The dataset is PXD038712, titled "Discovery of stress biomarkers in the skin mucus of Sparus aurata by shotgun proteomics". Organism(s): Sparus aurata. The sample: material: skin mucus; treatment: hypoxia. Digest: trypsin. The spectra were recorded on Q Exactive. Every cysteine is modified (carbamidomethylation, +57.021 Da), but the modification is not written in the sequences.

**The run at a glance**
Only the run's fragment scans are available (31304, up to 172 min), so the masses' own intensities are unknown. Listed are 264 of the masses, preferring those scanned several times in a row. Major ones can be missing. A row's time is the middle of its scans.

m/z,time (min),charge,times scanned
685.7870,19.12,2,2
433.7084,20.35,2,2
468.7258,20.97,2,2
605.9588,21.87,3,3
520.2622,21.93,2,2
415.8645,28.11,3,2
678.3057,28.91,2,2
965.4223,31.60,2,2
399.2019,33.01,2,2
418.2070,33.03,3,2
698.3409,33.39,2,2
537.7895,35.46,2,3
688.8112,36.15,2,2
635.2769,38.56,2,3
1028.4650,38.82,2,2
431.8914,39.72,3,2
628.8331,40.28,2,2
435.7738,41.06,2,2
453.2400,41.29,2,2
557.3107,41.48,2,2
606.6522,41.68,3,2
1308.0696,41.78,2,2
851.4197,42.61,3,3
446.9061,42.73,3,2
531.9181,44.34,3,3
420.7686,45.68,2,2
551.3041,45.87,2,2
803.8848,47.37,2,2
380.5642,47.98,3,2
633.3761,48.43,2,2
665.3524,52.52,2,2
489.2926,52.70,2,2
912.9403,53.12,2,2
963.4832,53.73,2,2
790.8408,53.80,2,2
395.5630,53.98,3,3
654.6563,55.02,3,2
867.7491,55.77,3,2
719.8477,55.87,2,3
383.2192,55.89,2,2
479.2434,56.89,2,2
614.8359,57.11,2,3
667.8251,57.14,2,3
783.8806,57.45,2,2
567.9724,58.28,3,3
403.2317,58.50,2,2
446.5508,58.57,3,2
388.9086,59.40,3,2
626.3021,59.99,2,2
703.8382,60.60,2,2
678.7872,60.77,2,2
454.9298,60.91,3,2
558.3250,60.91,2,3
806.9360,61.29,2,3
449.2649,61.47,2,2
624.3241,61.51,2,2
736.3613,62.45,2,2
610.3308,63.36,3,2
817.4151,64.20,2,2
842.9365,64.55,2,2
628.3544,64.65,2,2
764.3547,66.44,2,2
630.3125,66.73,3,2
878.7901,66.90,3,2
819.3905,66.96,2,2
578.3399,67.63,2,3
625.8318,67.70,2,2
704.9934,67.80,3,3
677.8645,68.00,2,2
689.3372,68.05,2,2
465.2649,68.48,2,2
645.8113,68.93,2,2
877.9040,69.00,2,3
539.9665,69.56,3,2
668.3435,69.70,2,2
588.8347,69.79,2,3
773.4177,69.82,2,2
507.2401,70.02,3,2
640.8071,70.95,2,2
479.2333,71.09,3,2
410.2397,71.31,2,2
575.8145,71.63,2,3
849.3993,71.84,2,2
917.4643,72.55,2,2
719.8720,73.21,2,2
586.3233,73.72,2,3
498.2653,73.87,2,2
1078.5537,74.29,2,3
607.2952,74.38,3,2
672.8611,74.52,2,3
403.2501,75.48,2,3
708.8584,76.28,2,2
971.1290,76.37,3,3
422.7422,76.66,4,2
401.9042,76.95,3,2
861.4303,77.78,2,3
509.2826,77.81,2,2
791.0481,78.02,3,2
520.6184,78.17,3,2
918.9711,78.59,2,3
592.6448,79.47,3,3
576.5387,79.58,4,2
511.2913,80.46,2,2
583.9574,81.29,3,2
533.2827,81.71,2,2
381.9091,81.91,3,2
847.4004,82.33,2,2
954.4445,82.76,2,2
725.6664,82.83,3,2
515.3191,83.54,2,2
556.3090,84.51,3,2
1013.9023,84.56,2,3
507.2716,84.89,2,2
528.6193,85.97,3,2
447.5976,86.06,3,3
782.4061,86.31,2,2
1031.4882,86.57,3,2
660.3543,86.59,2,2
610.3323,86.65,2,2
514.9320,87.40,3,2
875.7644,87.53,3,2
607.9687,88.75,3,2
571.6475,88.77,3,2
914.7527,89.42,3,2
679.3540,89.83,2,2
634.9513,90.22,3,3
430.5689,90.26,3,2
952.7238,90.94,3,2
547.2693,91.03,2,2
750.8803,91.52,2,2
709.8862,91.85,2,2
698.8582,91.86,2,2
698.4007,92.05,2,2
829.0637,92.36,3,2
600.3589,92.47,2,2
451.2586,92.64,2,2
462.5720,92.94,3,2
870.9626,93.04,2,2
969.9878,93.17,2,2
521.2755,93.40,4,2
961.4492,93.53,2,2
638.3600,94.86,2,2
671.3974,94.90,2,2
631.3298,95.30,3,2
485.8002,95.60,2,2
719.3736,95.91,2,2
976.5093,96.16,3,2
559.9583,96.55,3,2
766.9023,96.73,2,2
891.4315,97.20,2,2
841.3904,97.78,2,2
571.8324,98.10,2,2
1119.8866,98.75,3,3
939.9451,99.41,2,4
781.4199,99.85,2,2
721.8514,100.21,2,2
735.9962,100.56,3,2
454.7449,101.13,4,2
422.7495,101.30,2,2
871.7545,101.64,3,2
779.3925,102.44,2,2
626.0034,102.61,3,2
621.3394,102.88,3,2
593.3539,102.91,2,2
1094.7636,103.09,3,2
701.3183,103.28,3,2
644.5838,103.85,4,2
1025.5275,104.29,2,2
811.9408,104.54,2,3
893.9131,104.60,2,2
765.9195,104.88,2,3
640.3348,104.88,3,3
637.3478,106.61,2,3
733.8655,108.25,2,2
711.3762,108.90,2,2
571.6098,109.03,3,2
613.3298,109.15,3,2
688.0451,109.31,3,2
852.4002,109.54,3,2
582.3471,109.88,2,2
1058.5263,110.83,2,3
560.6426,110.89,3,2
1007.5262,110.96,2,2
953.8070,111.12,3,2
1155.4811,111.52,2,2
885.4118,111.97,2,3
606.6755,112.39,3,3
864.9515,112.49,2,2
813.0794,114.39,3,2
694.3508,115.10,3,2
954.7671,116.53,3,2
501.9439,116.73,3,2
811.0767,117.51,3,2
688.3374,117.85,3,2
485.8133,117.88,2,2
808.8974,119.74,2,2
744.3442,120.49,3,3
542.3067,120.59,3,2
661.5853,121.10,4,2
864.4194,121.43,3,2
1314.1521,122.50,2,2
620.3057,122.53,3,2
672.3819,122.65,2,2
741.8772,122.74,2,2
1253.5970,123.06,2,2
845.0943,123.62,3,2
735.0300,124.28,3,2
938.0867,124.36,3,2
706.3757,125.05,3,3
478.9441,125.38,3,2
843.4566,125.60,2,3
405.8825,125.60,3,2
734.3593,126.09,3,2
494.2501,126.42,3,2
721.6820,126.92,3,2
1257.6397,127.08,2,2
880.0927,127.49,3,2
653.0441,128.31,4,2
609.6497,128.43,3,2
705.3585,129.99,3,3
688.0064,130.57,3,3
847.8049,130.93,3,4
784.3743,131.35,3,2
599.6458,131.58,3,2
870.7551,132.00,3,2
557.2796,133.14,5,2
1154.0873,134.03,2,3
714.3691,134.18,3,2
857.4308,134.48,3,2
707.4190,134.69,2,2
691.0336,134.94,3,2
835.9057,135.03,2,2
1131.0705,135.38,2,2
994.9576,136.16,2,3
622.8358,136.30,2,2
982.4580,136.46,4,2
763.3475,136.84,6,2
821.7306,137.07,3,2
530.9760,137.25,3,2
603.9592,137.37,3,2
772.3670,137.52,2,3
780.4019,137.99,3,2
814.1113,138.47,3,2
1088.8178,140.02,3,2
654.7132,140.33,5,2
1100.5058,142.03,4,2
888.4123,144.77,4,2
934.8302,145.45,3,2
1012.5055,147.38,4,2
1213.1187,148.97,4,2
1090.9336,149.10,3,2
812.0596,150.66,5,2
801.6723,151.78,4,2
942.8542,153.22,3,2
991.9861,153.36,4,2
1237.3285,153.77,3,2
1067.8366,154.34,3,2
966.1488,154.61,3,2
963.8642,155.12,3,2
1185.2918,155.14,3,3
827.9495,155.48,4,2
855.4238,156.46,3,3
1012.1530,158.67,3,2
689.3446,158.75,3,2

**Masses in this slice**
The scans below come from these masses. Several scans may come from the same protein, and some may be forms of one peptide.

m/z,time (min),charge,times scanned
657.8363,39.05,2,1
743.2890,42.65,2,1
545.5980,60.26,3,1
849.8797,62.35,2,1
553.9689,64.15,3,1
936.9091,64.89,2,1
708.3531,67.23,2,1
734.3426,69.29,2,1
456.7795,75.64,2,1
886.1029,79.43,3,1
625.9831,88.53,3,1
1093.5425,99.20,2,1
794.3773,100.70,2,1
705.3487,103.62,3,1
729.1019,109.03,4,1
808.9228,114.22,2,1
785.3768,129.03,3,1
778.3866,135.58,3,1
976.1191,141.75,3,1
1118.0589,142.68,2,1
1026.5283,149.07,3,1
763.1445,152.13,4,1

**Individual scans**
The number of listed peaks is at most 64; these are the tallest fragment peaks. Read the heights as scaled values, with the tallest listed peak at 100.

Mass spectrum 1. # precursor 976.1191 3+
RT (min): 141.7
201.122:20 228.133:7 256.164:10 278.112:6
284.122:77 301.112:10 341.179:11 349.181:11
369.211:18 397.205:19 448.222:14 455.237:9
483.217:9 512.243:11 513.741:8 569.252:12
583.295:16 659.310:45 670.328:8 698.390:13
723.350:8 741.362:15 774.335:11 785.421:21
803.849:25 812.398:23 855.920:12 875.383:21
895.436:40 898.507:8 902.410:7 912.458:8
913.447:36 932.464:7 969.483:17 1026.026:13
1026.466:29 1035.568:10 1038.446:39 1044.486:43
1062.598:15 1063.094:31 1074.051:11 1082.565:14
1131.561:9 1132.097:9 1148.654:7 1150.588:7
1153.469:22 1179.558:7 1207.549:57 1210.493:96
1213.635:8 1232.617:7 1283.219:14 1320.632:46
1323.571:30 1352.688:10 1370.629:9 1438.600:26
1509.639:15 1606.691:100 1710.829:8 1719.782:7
Proposed peptides:
* AFVHQSAATMYLPADIGDYTDFYSSR - 0.99
From: Fumarylacetoacetase (FAH, A0A671THW5)
Ion assignments: y14 (1606.691); y10 (1210.493); int(PAD) (284.122); b11 (1207.549); b12 (1320.632); y5 (659.310); b10 (1044.486); b9-H2O (895.436); y8 (1038.446); b9 (913.447); y11 (1323.571); b19++ (1026.466); y12 (1438.600); y14++ (803.849); b8 (812.398); y9 (1153.469); y7 (875.383); int(LPAD) (397.205); b5 (583.295); b7 (741.362); y13 (1509.639); b9-H2O++ (448.222); int(PADIGD) (569.252); y4 (512.243); y6 (774.335); y3 (349.181); b4 (455.237); b6 (670.328); b10-H2O++ (513.741); b7-H2O (723.350); a11 (1179.558); y15 (1719.782)

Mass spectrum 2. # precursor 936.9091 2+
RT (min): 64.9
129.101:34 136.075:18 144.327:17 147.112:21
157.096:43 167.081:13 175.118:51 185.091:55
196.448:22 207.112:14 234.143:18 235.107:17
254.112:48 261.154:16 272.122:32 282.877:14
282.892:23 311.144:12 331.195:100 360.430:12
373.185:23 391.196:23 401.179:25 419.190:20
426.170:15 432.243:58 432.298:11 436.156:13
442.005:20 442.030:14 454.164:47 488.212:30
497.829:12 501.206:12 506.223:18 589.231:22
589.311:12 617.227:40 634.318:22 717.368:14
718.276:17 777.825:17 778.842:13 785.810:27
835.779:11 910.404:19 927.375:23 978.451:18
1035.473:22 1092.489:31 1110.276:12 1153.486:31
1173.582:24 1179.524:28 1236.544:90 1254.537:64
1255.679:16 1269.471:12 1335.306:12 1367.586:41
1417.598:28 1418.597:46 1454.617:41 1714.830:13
Proposed peptides:
* SPSFSMGSGGGSAEAMTPSK - 0.99
From: Trafficking protein particle complex subunit 12 (TRAPPC12, A0A671VWS3)
Ion assignments: y3 (331.195); y14 (1236.544); y4 (432.243); b2 (185.091); b3-H2O (254.112); a2 (157.096); y16 (1454.617); y15 (1367.586); y1-H2O (129.101); b3 (272.122); y12 (1092.489); b5-H2O (488.212); y13 (1179.524); b4-H2O (401.179); a4 (391.196); y6 (634.318); y11 (1035.473); y1 (147.112); b4 (419.190); y10 (978.451); b5 (506.223); y2 (234.143); int(SF) (235.107); int(SF-CO) (207.112); b2-H2O (167.081)

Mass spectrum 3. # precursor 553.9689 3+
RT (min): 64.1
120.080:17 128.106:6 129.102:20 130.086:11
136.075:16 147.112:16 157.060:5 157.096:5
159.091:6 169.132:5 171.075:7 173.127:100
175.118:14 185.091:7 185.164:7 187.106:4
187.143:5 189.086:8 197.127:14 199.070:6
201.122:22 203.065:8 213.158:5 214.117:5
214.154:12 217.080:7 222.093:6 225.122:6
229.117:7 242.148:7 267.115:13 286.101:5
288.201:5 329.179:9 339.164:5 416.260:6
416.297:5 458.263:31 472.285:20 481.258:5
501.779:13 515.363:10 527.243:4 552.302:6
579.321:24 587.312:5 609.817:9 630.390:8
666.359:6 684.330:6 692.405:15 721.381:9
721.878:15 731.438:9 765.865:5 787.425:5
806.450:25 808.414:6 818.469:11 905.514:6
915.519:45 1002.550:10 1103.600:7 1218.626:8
Proposed peptides:
* SIQLDTSPSTDVLRK - 0.99
From: Proteasome assembly chaperone 1 (psmg1, A0A671TTW9)
Ion assignments: a2 (173.127); y8 (915.519); y8++ (458.263); b2 (201.122); y1-H2O (129.102); y1 (147.112); y13-NH3++ (721.878); y9++ (501.779); int(IQ-CO) (214.154); y7 (818.469); y1-NH3 (130.086); y4 (515.363); y9 (1002.550); y11++ (609.817); y13-H2O++ (721.381); y6 (731.438); b3 (329.179); y11 (1218.626); int(TS) (189.086); y5 (630.390); int(SP) (185.091); int(LD) (229.117); y10 (1103.600); int(VL-CO) (185.164); int(TS-H2O) (171.075); int(DT) (217.080); int(IQ) (242.148); y12++ (666.359); int(DT-H2O) (199.070); y10++ (552.302); int(VL) (213.158); y3 (416.297); int(SP-CO) (157.096)

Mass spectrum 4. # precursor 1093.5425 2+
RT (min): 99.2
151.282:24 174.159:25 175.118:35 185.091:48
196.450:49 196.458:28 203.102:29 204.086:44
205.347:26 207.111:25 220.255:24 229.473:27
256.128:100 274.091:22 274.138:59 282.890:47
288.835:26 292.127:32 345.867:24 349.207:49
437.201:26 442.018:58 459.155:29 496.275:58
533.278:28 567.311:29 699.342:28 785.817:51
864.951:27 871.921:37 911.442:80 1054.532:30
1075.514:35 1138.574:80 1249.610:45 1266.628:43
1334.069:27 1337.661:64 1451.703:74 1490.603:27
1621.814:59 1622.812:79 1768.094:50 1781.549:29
Proposed peptides:
* TTAYQGLNAQNITNEAFTTK - 0.99
From: Rab11 family-interacting protein 1-like (rab11fip1a, A0A671U9P5)
Ion assignments: b3-H2O (256.128); y8 (911.442); y10 (1138.574); y15 isotope (1622.812); y13 (1451.703); y12 (1337.661); b3 (274.138); y15 (1621.814); y4 (496.275); y3 (349.207); b2-H2O (185.091); y11-NH3 (1249.610); y11 (1266.628); int(YQ) (292.127); y5 (567.311); b2 (203.102); b4 (437.201)

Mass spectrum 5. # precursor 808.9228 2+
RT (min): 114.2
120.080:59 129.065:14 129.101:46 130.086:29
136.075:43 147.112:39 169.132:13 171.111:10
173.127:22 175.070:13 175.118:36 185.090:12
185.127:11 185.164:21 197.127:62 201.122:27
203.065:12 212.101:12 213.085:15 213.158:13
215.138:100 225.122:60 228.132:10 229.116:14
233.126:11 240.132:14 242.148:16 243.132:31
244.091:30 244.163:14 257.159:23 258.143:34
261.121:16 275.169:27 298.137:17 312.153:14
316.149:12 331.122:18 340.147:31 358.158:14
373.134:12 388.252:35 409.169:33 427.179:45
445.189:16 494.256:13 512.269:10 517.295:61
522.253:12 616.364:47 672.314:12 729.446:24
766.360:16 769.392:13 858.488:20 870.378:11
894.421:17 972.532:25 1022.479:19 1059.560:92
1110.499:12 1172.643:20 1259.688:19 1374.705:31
Proposed peptides:
* ELDSLSNEIVELQK - 0.99
From: Epidermal growth factor receptor pathway substrate 15 (EPS15, A0A671VFY9)
Ion assignments: a2 (215.138); y9 (1059.560); y4 (517.295); b2-H2O (225.122); y5 (616.364); y1-H2O (129.101); b4-H2O (427.179); y1 (147.112); y3 (388.252); y2-NH3 (258.143); b3-H2O (340.147); y12 (1374.705); b2 (243.132); int(NE) (244.091); y1-NH3 (130.086); int(SL) (201.122); y2 (275.169); y8 (972.532); y6 (729.446); y2-H2O (257.159); int(SL-CO) (173.127); int(IV-CO) (185.164); y10 (1172.643); y7 (858.488); int(SNE) (331.122); int(LDS-H2O) (298.137); b4 (445.189); int(LQ) (242.148); int(LD) (229.116); b3 (358.158); int(IV) (213.158); int(DS-CO) (175.070); int(DS) (203.065); int(LDS) (316.149); b8-H2O (870.378)

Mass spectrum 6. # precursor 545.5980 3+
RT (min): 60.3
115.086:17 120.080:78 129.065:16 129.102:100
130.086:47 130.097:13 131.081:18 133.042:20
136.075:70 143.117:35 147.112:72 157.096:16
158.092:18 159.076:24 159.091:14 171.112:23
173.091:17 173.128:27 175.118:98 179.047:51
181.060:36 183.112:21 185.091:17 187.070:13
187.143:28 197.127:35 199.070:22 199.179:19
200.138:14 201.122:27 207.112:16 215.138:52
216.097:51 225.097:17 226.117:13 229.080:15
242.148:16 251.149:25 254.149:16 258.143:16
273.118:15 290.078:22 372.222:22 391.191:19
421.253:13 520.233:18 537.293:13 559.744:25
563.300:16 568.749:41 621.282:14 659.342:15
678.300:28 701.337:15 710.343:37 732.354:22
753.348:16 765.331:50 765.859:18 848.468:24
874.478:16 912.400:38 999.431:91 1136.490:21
Proposed peptides:
* SQGILHSFSGTETDR - 0.99
From: GTP:AMP phosphotransferase AK3, mitochondrial (AK4, A0A671VDT3)
Ion assignments: y1 (175.118); y9 (999.431); immonium F (120.080); b2 (216.097); y7 (765.331); y10++ (568.749); y8 (912.400); y13++ (710.343); y6 (678.300); y10-H2O++ (559.744); b2-NH3 (199.070); y10 (1136.490); y3 (391.191); y14-NH3++ (765.859); y1-NH3 (158.092); y4 (520.233); y13-H2O++ (701.337); b3 (273.118); y5 (621.282); int(GILH) (421.253)

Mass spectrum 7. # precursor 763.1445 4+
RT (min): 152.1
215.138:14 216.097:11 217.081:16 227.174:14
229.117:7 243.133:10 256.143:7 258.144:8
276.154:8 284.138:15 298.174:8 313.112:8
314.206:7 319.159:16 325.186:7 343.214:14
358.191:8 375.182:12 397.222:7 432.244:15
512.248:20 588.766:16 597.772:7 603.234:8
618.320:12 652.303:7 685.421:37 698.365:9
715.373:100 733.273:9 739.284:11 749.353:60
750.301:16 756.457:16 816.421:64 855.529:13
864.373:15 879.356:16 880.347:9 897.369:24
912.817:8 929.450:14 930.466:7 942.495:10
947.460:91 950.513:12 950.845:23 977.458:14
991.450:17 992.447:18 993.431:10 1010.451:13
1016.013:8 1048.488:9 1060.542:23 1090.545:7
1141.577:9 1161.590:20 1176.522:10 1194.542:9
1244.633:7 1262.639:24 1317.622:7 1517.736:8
Proposed peptides:
* LLSPESALMLLEAQAATGYIIDPAYNER - 0.90
From: Desmoplakin (DSP, A0A671Y523)
Ion assignments: y6 (749.353); y7 (864.373); b2 (227.174); y8 (977.458); y6++ (375.182); b9 (942.495); b7 (698.365); y9 (1090.545); b3 (314.206); y5 (652.303)

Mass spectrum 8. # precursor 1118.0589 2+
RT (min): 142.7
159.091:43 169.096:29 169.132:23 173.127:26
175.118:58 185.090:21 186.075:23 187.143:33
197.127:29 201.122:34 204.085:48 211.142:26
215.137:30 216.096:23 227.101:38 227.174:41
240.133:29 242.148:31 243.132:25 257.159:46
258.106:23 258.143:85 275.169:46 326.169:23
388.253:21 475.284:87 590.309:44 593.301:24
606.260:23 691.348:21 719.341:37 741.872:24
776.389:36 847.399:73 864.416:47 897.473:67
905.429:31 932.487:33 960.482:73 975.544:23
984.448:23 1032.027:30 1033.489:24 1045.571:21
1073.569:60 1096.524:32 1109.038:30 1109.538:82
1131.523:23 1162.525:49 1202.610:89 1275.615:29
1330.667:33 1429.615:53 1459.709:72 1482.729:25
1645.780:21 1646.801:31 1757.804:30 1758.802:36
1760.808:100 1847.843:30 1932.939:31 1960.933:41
Proposed peptides:
* GDRYNLQLLEQEWDSLQK - 0.99
From: Desmoplakin (DSP, A0A671Y523)
Ion assignments: b14 (1760.808); b10 (1202.610); y4 (475.284); y2-NH3 (258.143); p-NH3++ (1109.538); b8 (960.482); b7 (847.399); b12 (1459.709); b9 (1073.569); y9 (1162.525); y2-H2O (257.159); y2 (275.169); y5 (590.309); immonium W (159.091); int(LL) (227.174); b16 (1960.933); b6 (719.341); y6 (776.389); int(SL) (201.122); a8 (932.487); b11 (1330.667); a16 (1932.939); int(LQ) (242.148); y7 (905.429); y16++ (1032.027); b15 (1847.843); int(LE-CO) (215.137); p-H2O++ (1109.038); y10 (1275.615); int(SL-CO) (173.127); int(LE) (243.132); y8 (1033.489); b5 (606.260); int(EQ) (258.106); a6 (691.348); y3 (388.253); a9 (1045.571); b13 (1645.780)

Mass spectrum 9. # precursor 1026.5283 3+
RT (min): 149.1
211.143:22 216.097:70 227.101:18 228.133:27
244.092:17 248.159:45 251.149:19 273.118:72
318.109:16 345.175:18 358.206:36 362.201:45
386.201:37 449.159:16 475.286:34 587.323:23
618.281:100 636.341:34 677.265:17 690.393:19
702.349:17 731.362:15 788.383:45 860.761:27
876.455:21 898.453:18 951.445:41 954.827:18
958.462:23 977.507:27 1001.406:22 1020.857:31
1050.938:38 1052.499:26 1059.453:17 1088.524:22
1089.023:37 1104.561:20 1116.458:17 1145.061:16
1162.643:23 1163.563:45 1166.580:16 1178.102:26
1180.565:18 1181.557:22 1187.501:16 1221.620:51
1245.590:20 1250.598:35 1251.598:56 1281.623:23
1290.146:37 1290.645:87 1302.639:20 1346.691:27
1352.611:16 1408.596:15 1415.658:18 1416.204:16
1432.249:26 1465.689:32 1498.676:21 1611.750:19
Against scan 6, this peptide measures about 1442.79 Da heavier. Shared peaks include that scan's b2 and b3. Shifted by that mass, divided by the ion's charge: scan 6's y10++ to 1290.146 (y22++ here).
Proposed peptides:
* SQGILHSFSGTETDRIWPYINSLLNTK - 0.99
From: GTP:AMP phosphotransferase AK3, mitochondrial (AK4, A0A671VDT3)
Ion assignments: y22++ isotope (1290.645); b3 (273.118); b2 (216.097); y21++ (1221.620); y2 (248.159); y3 (362.201); b4 (386.201); b19++ isotope (1089.023); y22++ (1290.146); a4 (358.206); b6 (636.341); y4 (475.286); p-NH3+++ (1020.857); y23++ (1346.691); y20++ (1178.102); y22-NH3++ (1281.623); y10 (1162.643); b17++ (958.462); b19++ (1088.524); y19++ (1104.561); b22++ (1245.590); y3-NH3 (345.175); y25+++ (954.827); b20++ (1145.061)

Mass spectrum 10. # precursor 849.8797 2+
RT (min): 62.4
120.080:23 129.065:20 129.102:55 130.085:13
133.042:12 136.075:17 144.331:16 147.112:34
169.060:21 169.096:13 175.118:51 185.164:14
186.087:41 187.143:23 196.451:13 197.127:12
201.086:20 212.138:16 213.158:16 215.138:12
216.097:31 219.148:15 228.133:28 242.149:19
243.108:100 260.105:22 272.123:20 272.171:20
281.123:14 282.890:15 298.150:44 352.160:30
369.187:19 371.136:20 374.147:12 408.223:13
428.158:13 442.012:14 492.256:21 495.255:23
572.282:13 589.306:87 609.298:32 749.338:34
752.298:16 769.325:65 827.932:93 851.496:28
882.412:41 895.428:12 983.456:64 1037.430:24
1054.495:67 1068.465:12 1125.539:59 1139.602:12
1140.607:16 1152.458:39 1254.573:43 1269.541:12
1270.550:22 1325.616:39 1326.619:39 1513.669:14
Proposed peptides:
* GQGMAEAATICNSNFK - 0.99
From: Fumarylacetoacetase (FAH, A0A671THW5)
Ion assignments: b3 (243.108); y9 (1054.495); y6 (769.325); y8 (983.456); y10 (1125.539); y1-H2O (129.102); y11 (1254.573); b2 (186.087); y7 (882.412); y12 isotope (1326.619); y12 (1325.616); y1 (147.112); y5 (609.298); y4 (495.255); int(TI-CO) (187.143); immonium F (120.080); int(GMA) (260.105); b2-NH3 (169.060); int(AEA) (272.123); int(AE) (201.086); y6-NH3 (752.298); y14 (1513.669); y3 (408.223); y1-NH3 (130.085); b5-NH3 (428.158); b4 (374.147); immonium C(cam) (133.042); int(TI) (215.138); int(TI-H2O) (197.127)

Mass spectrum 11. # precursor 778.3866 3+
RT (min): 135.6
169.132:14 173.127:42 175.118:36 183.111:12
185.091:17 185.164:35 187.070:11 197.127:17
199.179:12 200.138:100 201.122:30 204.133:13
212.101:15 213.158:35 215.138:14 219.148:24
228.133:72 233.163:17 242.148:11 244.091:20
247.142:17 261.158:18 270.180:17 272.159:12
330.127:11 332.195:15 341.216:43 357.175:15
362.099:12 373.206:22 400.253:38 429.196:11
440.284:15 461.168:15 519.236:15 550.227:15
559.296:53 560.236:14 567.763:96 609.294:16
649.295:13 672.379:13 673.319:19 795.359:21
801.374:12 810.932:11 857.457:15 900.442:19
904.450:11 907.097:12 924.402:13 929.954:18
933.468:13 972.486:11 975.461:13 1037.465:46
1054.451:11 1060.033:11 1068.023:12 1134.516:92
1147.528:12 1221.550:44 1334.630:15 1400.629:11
Proposed peptides:
* NIIVMDDVVISPPYQVENCK - 0.99
From: LSM12 homolog b (LSM12, A0A671YF40)
Ion assignments: a2 (200.138); y9++ (567.763); y9 (1134.516); b2 (228.133); y8 (1037.465); y10 (1221.550); b3 (341.216); int(IS-CO) (173.127); int(IV) (213.158); int(IV-CO) (185.164); int(IS) (201.122); int(EN) (244.091); b8 (900.442); int(SP) (185.091); y4 (550.227); int(QVE) (357.175); y11 (1334.630); y8++ (519.236); b4 (440.284); int(VMDD) (461.168); y5 (649.295); b7 (801.374); int(IS-H2O) (183.111); int(MDD) (362.099); int(DDVV) (429.196); int(DDV) (330.127)

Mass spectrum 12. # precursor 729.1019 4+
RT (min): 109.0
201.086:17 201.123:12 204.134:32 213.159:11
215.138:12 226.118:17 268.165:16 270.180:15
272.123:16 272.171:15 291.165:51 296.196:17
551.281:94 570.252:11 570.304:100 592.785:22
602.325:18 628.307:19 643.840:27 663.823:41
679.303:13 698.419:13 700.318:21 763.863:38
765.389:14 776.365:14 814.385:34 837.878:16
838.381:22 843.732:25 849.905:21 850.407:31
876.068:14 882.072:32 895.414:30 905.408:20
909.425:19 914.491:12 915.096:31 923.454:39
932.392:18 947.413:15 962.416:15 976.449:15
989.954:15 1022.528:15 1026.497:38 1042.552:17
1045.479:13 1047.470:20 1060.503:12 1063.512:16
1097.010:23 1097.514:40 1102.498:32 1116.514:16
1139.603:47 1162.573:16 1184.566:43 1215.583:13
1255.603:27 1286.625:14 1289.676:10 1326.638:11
Proposed peptides:
* GIVDTEDRDTLATAEAASAGFRDPYSGK - 0.99
From: Desmoplakin (DSP, A0A671Y523)
Ion assignments: y5 (551.281); y3 (291.165); y11 (1184.566); y13++ (663.823); y15++ (763.863); y9 (1026.497); y16++ (814.385); y25+++ (882.072); b10 (1102.498); y2 (204.134); y26+++ (915.096); y17++ isotope (850.407); y12 (1255.603); y24+++ (843.732); y11++ (592.785); y17++ (849.905); y12++ (628.307); int(AE) (201.086); int(AEA) (272.123); b3 (270.180); b12 (1286.625); b11 (1215.583); int(TL) (215.138); int(IV) (213.159); y13 (1326.638)
Likely interfering peptide: VAFPGATDAELLPR/2 at m/z 728.89, with y2 (272.171); y6 (698.419); y8 (914.491); y10 (1042.552); y11 (1139.603)

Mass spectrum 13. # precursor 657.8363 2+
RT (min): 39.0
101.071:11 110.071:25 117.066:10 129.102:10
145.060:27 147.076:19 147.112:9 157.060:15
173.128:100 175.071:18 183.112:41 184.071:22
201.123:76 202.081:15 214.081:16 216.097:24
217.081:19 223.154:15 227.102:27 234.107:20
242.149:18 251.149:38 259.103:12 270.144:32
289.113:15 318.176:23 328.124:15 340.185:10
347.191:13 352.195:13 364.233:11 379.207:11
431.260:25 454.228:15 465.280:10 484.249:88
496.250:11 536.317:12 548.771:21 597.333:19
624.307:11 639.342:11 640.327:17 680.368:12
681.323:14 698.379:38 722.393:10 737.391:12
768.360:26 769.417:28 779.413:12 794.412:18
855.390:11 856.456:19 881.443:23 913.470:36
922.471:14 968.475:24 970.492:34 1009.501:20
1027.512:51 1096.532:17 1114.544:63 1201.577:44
Proposed peptides: unidentified

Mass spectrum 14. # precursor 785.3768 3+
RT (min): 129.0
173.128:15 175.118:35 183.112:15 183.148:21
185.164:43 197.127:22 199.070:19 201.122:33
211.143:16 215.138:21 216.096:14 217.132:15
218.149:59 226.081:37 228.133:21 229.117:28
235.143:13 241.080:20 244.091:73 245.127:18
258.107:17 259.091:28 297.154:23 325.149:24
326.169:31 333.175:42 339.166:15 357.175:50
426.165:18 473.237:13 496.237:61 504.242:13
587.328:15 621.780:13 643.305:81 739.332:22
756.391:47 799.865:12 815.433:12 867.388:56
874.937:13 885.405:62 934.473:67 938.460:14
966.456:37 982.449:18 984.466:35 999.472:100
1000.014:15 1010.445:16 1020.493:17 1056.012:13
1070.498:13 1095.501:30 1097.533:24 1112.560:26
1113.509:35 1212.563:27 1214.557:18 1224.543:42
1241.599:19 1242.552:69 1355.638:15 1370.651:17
Proposed peptides:
* ENVEREQVEEINELFYDAK - 0.99
From: RuvB-like helicase (RUVBL1, A0A671W2D9)
Ion assignments: y8 (999.472); y5 (643.305); b2 (244.091); b10 (1242.552); b7 (885.405); y4 (496.237); y2 (218.149); b7-H2O (867.388); int(EQV) (357.175); y6 (756.391); b10-H2O (1224.543); y3 (333.175); b2-H2O (226.081); b8-H2O (966.456); b8 (984.466); b9 (1113.509); y2-NH3 (201.122); b9-H2O (1095.501); int(EE) (259.091); int(VE) (229.117); y9 (1112.560); b3-H2O (325.149); b6-H2O (739.332); int(QV) (228.133); int(EE-H2O) (241.080); y10 (1241.599); a10 (1214.557); y8-NH3 (982.449); int(FYD) (426.165); y11 (1370.651); int(EQ) (258.107); b11 (1355.638); int(EQV-H2O) (339.166); a2 (216.096); y17++ (1056.012); int(NELF) (504.242); b10++ (621.780); b13++ (799.865)

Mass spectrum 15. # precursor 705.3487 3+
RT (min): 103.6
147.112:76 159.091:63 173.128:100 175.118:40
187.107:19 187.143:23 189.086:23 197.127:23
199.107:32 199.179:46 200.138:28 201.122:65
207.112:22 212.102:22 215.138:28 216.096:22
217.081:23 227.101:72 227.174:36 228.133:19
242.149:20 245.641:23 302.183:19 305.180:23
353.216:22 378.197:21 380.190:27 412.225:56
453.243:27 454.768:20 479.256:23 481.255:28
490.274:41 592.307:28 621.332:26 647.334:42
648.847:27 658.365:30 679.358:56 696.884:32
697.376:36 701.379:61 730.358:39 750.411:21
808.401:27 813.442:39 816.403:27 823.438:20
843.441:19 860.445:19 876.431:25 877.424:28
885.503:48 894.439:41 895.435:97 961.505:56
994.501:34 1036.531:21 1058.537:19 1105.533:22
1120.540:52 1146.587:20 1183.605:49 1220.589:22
Proposed peptides:
* EIHLQWSPEVSESLTSGSK - 0.98
From: Proteasome assembly chaperone 1 (psmg1, A0A671TTW9)
Ion assignments: y9 (895.435); y1 (147.112); immonium W (159.091); y7 (679.358); b9 (1120.540); b7 (894.439); y10 (994.501); a2 (215.138); b7-NH3 (877.424); b3 (380.190); y8 (808.401); b5 (621.332); b7-H2O (876.431); y12 (1220.589); y11-H2O (1105.533); y4 (378.197)

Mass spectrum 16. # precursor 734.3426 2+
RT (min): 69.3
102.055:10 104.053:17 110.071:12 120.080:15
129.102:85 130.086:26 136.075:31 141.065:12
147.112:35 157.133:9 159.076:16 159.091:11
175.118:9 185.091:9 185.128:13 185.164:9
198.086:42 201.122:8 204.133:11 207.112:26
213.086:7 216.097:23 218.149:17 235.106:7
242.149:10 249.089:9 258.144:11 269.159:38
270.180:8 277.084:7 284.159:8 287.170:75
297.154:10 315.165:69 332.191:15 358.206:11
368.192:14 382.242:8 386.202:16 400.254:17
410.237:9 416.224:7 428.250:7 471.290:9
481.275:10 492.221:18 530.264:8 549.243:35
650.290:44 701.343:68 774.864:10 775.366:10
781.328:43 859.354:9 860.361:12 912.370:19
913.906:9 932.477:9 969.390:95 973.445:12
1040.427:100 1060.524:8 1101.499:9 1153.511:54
Proposed peptides:
* GTGVIAGMMTGCQGK - 0.99
From: Desmoplakin (DSP, A0A671Y523)
Ion assignments: y10 (1040.427); y9 (969.390); y1-H2O (129.102); a4 (287.170); b4 (315.165); y11 (1153.511); y6 (650.290); y7 (781.328); b3-H2O (198.086); y1 (147.112); y5 (549.243); y1-NH3 (130.086); b3 (216.097); y8 (912.370); y4 (492.221); a5 (400.254); immonium M (104.053); b2 (159.076); y3 (332.191); int(IA) (185.128); b2-H2O (141.065); int(TGV) (258.144); y2 (204.133); b4-H2O (297.154); int(IAG) (242.149); b6-H2O (481.275); b5-H2O (410.237); int(IA-CO) (157.133); int(GVI) (270.180); b5 (428.250)

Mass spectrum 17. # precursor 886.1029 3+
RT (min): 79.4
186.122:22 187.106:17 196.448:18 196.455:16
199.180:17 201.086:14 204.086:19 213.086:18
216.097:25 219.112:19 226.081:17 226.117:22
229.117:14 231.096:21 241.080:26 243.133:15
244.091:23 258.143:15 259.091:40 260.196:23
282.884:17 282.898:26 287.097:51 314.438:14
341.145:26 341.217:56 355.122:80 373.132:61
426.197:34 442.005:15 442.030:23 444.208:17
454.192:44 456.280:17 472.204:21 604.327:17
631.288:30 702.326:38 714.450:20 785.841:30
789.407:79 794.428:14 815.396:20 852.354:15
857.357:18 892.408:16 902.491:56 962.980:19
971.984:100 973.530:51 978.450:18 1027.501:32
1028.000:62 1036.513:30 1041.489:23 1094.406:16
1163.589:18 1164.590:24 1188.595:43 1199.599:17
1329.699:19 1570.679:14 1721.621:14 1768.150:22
Proposed peptides:
* EENVLEPSGDKEENIAIGQNTEIK - 0.99
From: Trafficking protein particle complex subunit 12 (TRAPPC12, A0A671VWS3)
Ion assignments: y18++ (971.984); b3-H2O (355.122); y7 (789.407); y19-NH3++ (1028.000); b3 (373.132); y8 (902.491); y9 (973.530); b4-H2O (454.192); b2 (259.091); y19-H2O++ (1027.501); y19++ (1036.513); b14++ (785.841); b2-H2O (241.080); int(NT) (216.097); y2 (260.196); int(EN) (244.091); b4 (472.204); a2 (231.096); y18-H2O++ (962.980); y12 (1329.699); y22++ (1199.599); a4 (444.208); y5 (604.327); int(EN-H2O) (226.081); int(LE) (243.133); int(KE) (258.143); b14 (1570.679)

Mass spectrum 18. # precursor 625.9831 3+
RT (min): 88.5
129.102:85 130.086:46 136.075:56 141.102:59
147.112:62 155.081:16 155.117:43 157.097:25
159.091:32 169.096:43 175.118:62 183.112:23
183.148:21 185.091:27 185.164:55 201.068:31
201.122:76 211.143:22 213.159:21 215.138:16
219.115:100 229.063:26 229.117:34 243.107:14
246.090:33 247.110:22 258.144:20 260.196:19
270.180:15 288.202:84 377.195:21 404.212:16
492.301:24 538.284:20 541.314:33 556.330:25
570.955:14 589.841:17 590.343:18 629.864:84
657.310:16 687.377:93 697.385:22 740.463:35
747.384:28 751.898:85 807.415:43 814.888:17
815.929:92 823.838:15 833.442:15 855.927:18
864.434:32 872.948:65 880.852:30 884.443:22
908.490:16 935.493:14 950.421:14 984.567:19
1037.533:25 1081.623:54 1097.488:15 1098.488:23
Proposed peptides:
* MNQEDFQSRPILELR - 0.99
From: Engulfment and cell motility 1 (ELMO1, A0A671UG74)
Ion assignments: y11++ (687.377); y13++ (815.929); y12++ (751.898); y10++ (629.864); y2 (288.202); y14++ (872.948); y1 (175.118); y13-NH3++ (807.415); y6 (740.463); b2 (246.090); y14-NH3++ (864.434); b2-NH3 (229.063); y9++ (556.330); y8++ (492.301)

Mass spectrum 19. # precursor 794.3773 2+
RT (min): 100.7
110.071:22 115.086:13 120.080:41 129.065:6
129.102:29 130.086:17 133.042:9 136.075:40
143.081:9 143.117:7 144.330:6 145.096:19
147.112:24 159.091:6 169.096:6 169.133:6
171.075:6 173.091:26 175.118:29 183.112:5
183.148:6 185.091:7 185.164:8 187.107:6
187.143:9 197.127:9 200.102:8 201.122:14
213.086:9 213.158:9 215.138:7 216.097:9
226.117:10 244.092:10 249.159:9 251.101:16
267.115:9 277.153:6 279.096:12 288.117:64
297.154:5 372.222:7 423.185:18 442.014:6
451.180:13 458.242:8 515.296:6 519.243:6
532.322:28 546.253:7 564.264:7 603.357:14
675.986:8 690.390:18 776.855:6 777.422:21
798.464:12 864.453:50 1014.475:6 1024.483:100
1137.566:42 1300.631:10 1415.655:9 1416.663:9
Proposed peptides:
* TADYLCSSSAPFLR - 0.99
From: Proteasome assembly chaperone 1 (psmg1, A0A671TTW9)
Ion assignments: y9 (1024.483); b3 (288.117); y8 (864.453); y10 (1137.566); immonium F (120.080); immonium Y (136.075); y1 (175.118); y4 (532.322); b2 (173.091); y7 (777.422); a2 (145.096); y6 (690.390); a4 (423.185); int(DY-CO) (251.101); y5 (603.357); b4 (451.180); int(DY) (279.096); y11 (1300.631); int(YL-CO) (249.159); immonium C(cam) (133.042); y12 isotope (1416.663); y12 (1415.655); b5-H2O (546.253); b5 (564.264); int(AP) (169.096); int(YL) (277.153); y4-NH3 (515.296)

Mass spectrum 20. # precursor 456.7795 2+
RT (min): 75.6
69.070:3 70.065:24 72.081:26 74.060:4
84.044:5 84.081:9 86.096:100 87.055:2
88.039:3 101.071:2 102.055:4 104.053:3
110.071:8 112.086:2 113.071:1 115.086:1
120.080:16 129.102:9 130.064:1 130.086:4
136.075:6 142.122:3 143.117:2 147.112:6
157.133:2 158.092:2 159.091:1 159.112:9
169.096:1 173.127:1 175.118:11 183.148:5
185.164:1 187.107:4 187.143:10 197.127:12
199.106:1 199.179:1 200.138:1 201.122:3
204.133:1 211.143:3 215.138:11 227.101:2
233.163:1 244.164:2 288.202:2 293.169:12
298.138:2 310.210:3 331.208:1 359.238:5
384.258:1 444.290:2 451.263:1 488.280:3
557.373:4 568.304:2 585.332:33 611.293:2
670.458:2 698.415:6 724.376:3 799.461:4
Proposed peptides:
* ITIPEALR - 0.99
From: Desmoplakin (DSP, A0A671Y523)
Ion assignments: immonium L/I (86.096); y5 (585.332); immonium P (70.065); b2-H2O (197.127); y5++ (293.169); b2 (215.138); y1 (175.118); a2 (187.143); y6 (698.415); int(IP-CO) (183.148); immonium E-H2O (84.044); y3 (359.238); y7 (799.461); immonium E (102.055); immonium T (74.060); int(IP) (211.143); b3-H2O (310.210); y4 (488.280); int(PE) (227.101); int(PEA) (298.138); y5-NH3 (568.304); immonium R-NH3 (112.086); y1-NH3 (158.092); y2 (288.202); int(PE-CO) (199.106)

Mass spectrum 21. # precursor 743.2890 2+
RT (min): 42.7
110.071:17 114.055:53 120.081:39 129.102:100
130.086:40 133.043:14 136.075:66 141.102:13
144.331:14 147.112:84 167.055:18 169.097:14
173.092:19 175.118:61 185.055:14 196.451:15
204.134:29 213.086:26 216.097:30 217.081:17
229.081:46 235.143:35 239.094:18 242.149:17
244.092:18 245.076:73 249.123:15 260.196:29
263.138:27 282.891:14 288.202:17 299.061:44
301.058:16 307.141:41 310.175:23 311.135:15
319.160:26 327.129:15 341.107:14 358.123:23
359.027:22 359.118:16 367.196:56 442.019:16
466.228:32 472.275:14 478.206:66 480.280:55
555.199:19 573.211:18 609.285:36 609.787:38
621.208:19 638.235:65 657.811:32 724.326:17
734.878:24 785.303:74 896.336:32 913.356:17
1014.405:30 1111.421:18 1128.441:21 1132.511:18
Proposed peptides:
* (ac)-ADENTQFCGNCK - 0.99
From: TRAF-type zinc finger domain-containing protein 1 (trafd1, A0A671UX26)
Ion assignments: y1-H2O (129.102); y1 (147.112); y6 (785.303); y4 (478.206); y5 (638.235); b1 (114.055); b2 (229.081); y2 (307.141); y1-NH3 (130.086); immonium F (120.081); y7-NH3 (896.336); y8 (1014.405); b3 (358.123); y9 (1128.441); y5-NH3 (621.208); b5-H2O (555.199); b5 (573.211); y9-NH3 (1111.421); y7 (913.356); int(DEN) (359.118); int(DEN-H2O) (341.107); immonium C(cam) (133.043)

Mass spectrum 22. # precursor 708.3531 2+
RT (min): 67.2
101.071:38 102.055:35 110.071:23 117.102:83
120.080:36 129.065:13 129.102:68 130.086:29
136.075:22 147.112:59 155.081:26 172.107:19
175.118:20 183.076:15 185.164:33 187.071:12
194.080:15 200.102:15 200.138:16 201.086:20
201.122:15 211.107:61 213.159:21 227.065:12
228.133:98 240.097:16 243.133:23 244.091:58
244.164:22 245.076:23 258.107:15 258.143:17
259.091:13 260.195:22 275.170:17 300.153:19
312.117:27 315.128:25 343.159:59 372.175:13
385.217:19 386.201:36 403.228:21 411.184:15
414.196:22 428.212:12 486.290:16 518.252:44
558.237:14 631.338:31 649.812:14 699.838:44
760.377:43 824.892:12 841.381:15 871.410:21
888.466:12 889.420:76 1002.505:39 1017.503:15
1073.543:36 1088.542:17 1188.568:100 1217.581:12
Proposed peptides:
* VQDALEELDQQK - 0.99
From: Epidermal growth factor receptor pathway substrate 15 (EPS15, A0A671VFY9)
Ion assignments: y10 (1188.568); b2 (228.133); y7 (889.420); y1-H2O (129.102); b2-NH3 (211.107); y1 (147.112); b3 (343.159); int(QD) (244.091); y4 (518.252); p-NH3++ (699.838); y6 (760.377); y8 (1002.505); immonium Q (101.071); y9 (1073.543); y3-NH3 (386.201); immonium E (102.055); y5 (631.338); y1-NH3 (130.086); int(QDA) (315.128); int(LE) (243.133); b4 (414.196); y7-H2O (871.410); y3 (403.228); int(DAL) (300.153); y3-H2O (385.217); y2-NH3 (258.143); y2 (275.170); a2 (200.138); y11-H2O++ (649.812); int(EE) (259.091); int(LEE) (372.175); int(QDAL) (428.212); int(DA) (187.071)

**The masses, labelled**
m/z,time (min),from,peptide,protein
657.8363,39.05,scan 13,unknown,-
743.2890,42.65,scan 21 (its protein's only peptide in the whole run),(ac)-ADENTQFCGNCK,trafd1 (rests on one peptide)
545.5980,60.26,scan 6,SQGILHSFSGTETDR,AK4
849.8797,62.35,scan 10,GQGMAEAATICNSNFK,FAH
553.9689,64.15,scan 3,SIQLDTSPSTDVLRK,psmg1
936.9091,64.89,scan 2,SPSFSMGSGGGSAEAMTPSK,TRAPPC12
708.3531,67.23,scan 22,VQDALEELDQQK,EPS15
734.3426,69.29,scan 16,GTGVIAGMMTGCQGK,DSP
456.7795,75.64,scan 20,ITIPEALR,DSP
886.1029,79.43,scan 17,EENVLEPSGDKEENIAIGQNTEIK,TRAPPC12
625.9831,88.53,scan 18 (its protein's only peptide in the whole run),MNQEDFQSRPILELR,ELMO1 (rests on one peptide)
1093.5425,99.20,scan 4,TTAYQGLNAQNITNEAFTTK,rab11fip1a
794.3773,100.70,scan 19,TADYLCSSSAPFLR,psmg1
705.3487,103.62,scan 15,EIHLQWSPEVSESLTSGSK,psmg1
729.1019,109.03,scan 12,GIVDTEDRDTLATAEAASAGFRDPYSGK,DSP
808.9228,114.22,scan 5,ELDSLSNEIVELQK,EPS15
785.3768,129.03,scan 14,ENVEREQVEEINELFYDAK,RUVBL1
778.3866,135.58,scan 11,NIIVMDDVVISPPYQVENCK,LSM12
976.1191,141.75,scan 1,AFVHQSAATMYLPADIGDYTDFYSSR,FAH
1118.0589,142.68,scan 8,GDRYNLQLLEQEWDSLQK,DSP
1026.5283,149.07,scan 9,SQGILHSFSGTETDRIWPYINSLLNTK,AK4
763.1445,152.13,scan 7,LLSPESALMLLEAQAATGYIIDPAYNER,DSP

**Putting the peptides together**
- Scans 1 and 10: 2 peptides of Fumarylacetoacetase (FAH, A0A671THW5). These scans cover residues 124-149 and 321-336 of its 434 residues.
- Scans 2 and 17: 2 peptides of Trafficking protein particle complex subunit 12 (TRAPPC12, A0A671VWS3). These scans cover residues 129-152 and 244-263 of its 839 residues.
- Scans 3, 15 and 19: 3 peptides of Proteasome assembly chaperone 1 (psmg1, A0A671TTW9). These scans cover residues 41-59, 169-182 and 252-266 of its 279 residues.
- Scans 5 and 22: 2 peptides of Epidermal growth factor receptor pathway substrate 15 (EPS15, A0A671VFY9). These scans cover residues 387-400 and 447-458 of its 1125 residues.
- Scans 6 and 9: 2 peptides of GTP:AMP phosphotransferase AK3, mitochondrial (AK4, A0A671VDT3). These scans cover residues 186-212 of its 226 residues.
- Scans 7, 8, 12, 16 and 20: 5 peptides of Desmoplakin (DSP, A0A671Y523). These scans cover residues 242-259, 1859-1873, 1884-1911, 1921-1948 and 2478-2485 of its 2715 residues.